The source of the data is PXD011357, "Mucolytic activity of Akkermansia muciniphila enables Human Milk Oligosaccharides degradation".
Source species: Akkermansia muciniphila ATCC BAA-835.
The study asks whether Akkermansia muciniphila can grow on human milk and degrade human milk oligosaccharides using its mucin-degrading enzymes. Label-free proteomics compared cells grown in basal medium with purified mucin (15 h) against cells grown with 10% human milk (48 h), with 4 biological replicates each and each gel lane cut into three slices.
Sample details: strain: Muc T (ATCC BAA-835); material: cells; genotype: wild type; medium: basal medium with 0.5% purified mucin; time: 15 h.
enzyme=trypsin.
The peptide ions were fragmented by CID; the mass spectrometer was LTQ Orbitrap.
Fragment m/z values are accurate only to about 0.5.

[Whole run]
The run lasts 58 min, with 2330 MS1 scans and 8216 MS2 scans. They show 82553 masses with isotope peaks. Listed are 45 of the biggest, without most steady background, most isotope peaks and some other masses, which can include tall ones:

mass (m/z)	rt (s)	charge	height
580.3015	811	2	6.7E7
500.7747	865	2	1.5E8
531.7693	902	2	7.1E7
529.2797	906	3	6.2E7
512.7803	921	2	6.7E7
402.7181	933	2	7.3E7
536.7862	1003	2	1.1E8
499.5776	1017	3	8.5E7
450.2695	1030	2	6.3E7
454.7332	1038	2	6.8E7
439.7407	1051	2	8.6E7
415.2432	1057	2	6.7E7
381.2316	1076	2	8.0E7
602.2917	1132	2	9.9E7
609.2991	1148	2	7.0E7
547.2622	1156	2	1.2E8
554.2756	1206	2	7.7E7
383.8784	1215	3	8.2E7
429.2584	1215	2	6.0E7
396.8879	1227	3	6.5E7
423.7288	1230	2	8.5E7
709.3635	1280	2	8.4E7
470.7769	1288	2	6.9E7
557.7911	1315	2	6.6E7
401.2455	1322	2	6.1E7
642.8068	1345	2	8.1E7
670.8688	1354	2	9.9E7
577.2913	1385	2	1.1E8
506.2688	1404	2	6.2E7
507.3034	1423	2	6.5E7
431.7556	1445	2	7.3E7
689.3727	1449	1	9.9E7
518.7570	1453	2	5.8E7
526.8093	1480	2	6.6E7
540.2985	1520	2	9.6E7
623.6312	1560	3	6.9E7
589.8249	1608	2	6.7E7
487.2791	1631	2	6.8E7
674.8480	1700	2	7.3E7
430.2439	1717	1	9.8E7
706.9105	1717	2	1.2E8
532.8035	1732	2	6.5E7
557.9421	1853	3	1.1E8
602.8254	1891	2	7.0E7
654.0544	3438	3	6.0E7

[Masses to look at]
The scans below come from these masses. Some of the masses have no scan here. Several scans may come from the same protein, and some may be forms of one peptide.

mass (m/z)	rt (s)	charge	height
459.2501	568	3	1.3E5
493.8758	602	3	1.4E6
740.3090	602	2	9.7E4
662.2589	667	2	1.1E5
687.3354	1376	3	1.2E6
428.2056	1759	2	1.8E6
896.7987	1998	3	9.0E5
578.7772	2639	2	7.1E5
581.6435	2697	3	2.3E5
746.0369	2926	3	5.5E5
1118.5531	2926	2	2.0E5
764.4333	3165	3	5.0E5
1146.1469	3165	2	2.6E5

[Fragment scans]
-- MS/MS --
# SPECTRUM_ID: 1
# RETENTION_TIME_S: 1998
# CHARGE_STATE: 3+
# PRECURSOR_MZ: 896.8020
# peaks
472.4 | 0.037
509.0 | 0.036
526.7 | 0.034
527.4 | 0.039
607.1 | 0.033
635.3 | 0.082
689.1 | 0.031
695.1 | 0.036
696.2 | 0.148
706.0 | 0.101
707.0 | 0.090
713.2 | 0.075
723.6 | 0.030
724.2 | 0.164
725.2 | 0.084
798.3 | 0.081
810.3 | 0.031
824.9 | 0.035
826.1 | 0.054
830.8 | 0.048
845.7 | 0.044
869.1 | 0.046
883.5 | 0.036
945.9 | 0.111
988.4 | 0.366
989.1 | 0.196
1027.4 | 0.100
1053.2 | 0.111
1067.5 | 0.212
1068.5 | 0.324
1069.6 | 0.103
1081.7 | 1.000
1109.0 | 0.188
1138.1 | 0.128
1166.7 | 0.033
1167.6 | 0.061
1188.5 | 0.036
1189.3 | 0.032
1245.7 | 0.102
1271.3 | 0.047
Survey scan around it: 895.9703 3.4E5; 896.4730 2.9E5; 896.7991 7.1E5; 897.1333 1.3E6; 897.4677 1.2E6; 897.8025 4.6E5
Rank 1: VVNTLGEPIDGKGPIEAEAYYPVEK
Match confidence: 99%
Also possible: none close
Matched peaks: y20^2 (1081.7), y18^2 (988.4), a11 (1067.5), b21^2 (1109.0), y13-18^2 (724.2), y21^2 (1138.1), b19^2 (945.9), y19^2 (1053.2), y23^2 (1245.7), b20^2 (1027.4), y5 (635.3), y6 (798.3), b7 (713.2), y15^2 (826.1), y23^3 (830.8), y7 (869.1), b5 (527.4), y22^2 (1188.5), y16^2 (883.5)

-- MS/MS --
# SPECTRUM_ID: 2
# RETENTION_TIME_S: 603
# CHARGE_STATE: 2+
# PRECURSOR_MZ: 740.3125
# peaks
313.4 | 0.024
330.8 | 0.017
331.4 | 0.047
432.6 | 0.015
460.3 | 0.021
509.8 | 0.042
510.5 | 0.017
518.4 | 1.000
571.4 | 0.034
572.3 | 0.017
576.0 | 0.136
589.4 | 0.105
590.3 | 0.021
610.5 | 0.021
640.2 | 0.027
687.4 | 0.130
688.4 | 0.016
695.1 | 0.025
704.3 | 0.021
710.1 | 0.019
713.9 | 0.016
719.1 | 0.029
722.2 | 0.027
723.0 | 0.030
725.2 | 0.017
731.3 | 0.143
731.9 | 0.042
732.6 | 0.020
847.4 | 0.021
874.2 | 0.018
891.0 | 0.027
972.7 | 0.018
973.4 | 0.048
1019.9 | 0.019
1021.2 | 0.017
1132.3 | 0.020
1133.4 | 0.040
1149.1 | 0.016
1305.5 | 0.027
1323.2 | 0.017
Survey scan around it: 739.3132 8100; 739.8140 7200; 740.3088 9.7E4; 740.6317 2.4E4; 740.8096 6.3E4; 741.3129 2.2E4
Rank 1: SLEDGNC[Carbamidomethyl]DEERR
Match confidence: 99%
Also possible: none close
Matched peaks: y8^2 (518.4), parent-18^2 (731.3), y9^2 (576.0), y5-17 (687.4), y4 (589.4), y2 (331.4), y9-17 (1133.4), y4-18 (571.4), y10^2 (640.2), b11 (1305.5), y2-18 (313.4), y6-17 (847.4), y5 (704.3), y4+i (590.3), y3 (460.3), y5-17+i (688.4)

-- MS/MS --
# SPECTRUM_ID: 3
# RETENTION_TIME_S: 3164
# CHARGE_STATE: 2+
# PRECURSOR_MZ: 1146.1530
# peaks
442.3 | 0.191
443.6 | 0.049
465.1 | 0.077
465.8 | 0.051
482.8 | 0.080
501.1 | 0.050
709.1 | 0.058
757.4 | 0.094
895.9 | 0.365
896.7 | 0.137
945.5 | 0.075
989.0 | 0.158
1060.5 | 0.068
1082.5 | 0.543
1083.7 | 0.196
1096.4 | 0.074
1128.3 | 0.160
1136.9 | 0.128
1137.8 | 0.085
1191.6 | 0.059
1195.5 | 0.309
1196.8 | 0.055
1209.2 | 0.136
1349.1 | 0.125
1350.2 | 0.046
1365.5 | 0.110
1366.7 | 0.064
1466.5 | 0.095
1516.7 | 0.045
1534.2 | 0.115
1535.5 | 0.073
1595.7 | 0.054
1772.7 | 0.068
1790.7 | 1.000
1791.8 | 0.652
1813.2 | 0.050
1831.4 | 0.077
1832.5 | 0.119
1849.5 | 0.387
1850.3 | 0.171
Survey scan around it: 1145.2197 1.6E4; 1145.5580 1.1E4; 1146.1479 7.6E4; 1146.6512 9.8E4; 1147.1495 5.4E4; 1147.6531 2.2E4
Rank 1: QSVSVPVQTGILPIDAMIPIGR
Match confidence: 90%
Also possible: none close
Matched peaks: y17 (1790.7), y17+i (1791.8), y10 (1082.5), b18 (1849.5), y17^2 (895.9), y11 (1195.5), y4 (442.3), y19^2 (989.0), b12 (1209.2), parent-18^2 (1136.9), y13 (1365.5), y14 (1466.5), y7 (757.4), b5-18 (482.8), y18^2 (945.5), b11 (1096.4), y17-18 (1772.7), y13+i (1366.7), b12-18 (1191.6), b5 (501.1), b15-18 (1516.7)

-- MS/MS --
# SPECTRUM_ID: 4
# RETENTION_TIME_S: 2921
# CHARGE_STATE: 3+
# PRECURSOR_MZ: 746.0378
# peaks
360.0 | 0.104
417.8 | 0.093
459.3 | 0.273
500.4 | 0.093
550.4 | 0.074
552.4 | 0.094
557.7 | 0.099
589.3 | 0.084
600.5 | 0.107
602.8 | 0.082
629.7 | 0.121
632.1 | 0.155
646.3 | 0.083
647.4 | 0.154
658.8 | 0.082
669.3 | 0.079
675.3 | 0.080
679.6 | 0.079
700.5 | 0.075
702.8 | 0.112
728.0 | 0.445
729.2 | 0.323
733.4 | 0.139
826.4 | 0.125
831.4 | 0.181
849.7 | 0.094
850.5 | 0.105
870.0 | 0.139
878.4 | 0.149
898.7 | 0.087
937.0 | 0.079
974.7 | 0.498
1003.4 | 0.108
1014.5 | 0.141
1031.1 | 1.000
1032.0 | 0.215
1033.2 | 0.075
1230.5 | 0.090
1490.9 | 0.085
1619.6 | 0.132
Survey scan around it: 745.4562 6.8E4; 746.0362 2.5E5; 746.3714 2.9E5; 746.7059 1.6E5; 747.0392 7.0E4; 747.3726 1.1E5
Rank 1: ELVDEFVTVTNNEVC[Carbamidomethyl]QAIR
Match confidence: 90%
Also possible: none close
Matched peaks: b18^2 (1031.1), b17^2 (974.7), y5 (647.4), b9-18 (1014.5), b6 (733.4), y14^2 (826.4), y12^2 (702.8), y9^2 (552.4), b13 (1490.9), y10^2 (602.8)

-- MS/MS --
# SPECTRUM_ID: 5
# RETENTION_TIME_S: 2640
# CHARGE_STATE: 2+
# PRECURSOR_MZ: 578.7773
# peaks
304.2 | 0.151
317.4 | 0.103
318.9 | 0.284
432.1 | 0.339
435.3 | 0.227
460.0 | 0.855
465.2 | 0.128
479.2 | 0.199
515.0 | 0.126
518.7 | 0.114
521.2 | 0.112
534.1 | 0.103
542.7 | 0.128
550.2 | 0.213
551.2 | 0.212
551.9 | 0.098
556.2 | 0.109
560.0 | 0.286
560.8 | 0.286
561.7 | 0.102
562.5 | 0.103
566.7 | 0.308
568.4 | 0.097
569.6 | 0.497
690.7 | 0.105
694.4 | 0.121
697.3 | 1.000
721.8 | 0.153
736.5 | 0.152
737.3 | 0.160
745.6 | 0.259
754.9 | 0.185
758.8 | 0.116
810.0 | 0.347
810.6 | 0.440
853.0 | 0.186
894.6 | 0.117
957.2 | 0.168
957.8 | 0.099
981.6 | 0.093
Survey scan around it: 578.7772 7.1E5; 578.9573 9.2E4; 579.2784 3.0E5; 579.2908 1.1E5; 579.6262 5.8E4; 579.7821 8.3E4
Rank 1: AGAFLDFMER
Match confidence: 98%
Also possible: none close
Matched peaks: y5 (697.3), b5 (460.0), parent-18^2 (569.6), y6 (810.6), y3 (435.3), y7^2 (479.2), y7 (957.2), y2 (304.2)

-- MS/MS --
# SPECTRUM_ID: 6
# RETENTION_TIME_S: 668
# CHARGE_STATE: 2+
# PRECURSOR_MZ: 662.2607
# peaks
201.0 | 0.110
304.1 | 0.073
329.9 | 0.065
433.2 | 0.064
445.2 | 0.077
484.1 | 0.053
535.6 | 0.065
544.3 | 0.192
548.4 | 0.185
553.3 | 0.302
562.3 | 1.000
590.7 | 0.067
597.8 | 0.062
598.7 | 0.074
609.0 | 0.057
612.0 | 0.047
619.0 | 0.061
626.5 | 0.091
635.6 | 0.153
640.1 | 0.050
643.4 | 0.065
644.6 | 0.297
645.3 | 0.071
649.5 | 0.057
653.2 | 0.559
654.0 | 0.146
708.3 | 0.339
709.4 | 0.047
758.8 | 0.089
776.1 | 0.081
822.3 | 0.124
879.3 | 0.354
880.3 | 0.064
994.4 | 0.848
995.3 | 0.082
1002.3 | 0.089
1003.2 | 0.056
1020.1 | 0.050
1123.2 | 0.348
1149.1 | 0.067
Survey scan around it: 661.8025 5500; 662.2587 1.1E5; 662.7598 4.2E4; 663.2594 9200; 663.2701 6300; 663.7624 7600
Relative to scan 2, this peptide measures about 156.10 Da lighter. Moved by the same mass, divided by the ion's charge: that scan's y3 to 304.1 (y2 here), y4 to 433.2 (y3 here), y5 to 548.4 (y4 here), y10^2 to 562.3 (y9^2 here).
Rank 1: SLEDGNC[Carbamidomethyl]DEER
Match confidence: 99%
Also possible: none close
Matched peaks: y9^2 (562.3), y8 (994.4), parent-18^2 (653.2), y7 (879.3), y9 (1123.2), y5 (708.3), y9-18^2 (553.3), y4 (548.4), y6 (822.3), b2 (201.0), b9-18 (1002.3), y8+i (995.3), b7 (776.1), b4 (445.2), y2 (304.1), b3 (329.9), y7+i (880.3), y3 (433.2), y10^2 (619.0), b5-18 (484.1), y5+i (709.4)

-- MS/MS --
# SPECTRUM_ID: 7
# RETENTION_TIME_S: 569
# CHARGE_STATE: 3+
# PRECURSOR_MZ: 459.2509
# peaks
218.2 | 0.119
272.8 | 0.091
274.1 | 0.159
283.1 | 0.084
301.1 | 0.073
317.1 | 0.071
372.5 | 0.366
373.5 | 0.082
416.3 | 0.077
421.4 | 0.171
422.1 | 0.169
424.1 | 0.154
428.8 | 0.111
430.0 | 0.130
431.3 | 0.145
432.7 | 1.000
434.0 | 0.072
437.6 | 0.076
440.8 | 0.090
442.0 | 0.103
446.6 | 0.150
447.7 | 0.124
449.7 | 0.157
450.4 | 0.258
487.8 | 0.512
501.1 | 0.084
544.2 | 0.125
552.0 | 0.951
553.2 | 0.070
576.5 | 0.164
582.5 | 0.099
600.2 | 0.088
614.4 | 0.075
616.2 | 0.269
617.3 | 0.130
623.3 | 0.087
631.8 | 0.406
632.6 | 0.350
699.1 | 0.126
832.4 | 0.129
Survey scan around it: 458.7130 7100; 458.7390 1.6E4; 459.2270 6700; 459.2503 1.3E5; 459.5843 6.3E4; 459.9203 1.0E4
Rank 1: LC[Carbamidomethyl]KTEAEIQKR
Match confidence: 99%
Also possible: none close
Matched peaks: y9^2 (552.0), y8^2 (487.8), y10^2 (631.8), y6^2 (372.5), b2 (274.1), y3 (431.3), b7 (832.4), y4 (544.2), y4^2 (272.8), y7^2 (437.6), b5-18 (614.4), b5^2 (317.1)

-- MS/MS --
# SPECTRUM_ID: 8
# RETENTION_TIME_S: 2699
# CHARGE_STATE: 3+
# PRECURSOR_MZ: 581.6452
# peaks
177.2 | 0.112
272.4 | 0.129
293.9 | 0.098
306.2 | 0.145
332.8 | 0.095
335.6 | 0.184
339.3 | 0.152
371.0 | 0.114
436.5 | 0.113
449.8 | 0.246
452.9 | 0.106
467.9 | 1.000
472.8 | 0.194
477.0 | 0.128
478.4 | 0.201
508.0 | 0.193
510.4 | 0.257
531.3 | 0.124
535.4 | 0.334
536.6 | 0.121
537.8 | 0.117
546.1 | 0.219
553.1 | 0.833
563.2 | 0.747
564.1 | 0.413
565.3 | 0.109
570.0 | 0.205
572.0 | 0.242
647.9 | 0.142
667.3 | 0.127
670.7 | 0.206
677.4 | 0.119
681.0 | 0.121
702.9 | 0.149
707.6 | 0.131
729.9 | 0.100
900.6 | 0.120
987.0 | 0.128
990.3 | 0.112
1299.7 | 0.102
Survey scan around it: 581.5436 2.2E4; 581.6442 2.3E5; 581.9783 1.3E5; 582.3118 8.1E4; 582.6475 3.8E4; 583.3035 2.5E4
Rank 1: no confident match

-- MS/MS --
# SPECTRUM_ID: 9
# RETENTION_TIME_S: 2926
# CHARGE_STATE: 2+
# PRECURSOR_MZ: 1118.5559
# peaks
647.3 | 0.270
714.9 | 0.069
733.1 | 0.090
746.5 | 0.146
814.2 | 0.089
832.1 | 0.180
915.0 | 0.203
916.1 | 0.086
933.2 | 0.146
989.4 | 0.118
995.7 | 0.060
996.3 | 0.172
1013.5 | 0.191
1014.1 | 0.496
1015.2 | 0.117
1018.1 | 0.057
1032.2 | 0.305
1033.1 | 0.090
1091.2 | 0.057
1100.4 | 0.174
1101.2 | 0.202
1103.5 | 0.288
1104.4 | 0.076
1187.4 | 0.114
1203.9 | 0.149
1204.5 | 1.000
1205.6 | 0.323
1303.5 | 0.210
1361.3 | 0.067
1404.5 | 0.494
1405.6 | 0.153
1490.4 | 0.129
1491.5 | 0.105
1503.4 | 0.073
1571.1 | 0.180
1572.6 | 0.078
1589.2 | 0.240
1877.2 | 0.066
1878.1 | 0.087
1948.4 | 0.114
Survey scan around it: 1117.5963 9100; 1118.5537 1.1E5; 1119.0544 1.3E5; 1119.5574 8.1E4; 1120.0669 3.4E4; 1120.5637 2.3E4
Same neutral mass as scan 4, in a different charge state and at about the same time. The peaks in common include that scan's b6, b13 and y5.
Rank 1: ELVDEFVTVTNNEVC[Carbamidomethyl]QAIR
Match confidence: 99%
Also possible: none close
Matched peaks: y10 (1204.5), y12 (1404.5), y10+i (1205.6), b9 (1032.2), y9 (1103.5), y5 (647.3), y11 (1303.5), b7 (832.1), y12+i (1405.6), y6 (746.5), b8 (933.2), b13 (1490.4), y8 (989.4), y10-17 (1187.4), b13+i (1491.5), b6 (733.1), b9+i (1033.1), b7-18 (814.2), b14-17 (1572.6), y9+i (1104.4), y13 (1503.4), b12 (1361.3)

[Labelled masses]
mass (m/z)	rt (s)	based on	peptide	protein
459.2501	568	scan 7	LC[Carbamidomethyl]KTEAEIQKR	DNA 3'-5' helicase (B2UQR8)
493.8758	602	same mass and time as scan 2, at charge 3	SLEDGNC[Carbamidomethyl]DEERR	DNA 3'-5' helicase (B2UQR8)
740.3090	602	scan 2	SLEDGNC[Carbamidomethyl]DEERR	DNA 3'-5' helicase (B2UQR8)
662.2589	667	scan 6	SLEDGNC[Carbamidomethyl]DEER	DNA 3'-5' helicase (B2UQR8)
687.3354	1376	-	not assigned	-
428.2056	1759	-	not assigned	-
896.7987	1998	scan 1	VVNTLGEPIDGKGPIEAEAYYPVEK	atpA
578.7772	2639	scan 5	AGAFLDFMER	threonine ammonia-lyase (B2UPE5)
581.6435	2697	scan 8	not assigned	-
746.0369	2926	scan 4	ELVDEFVTVTNNEVC[Carbamidomethyl]QAIR	threonine ammonia-lyase (B2UPE5)
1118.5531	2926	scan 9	ELVDEFVTVTNNEVC[Carbamidomethyl]QAIR	threonine ammonia-lyase (B2UPE5)
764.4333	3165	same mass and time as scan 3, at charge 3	QSVSVPVQTGILPIDAMIPIGR	atpA
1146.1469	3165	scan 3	QSVSVPVQTGILPIDAMIPIGR	atpA

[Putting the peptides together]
- Scans 1 and 3: 2 peptides of ATP synthase subunit alpha (atpA, B2UNX6). These scans cover residues 103-127 and 136-157 of its 510 residues.
- Scans 2, 6 and 7: 3 peptides of DNA 3'-5' helicase (Amuc_0971, B2UQR8). These scans cover residues 494-504 and 580-591 of its 668 residues.
- Scans 4, 5 and 9: 2 peptides of threonine ammonia-lyase (Amuc_0585, B2UPE5). These scans cover residues 272-290 and 456-465 of its 538 residues.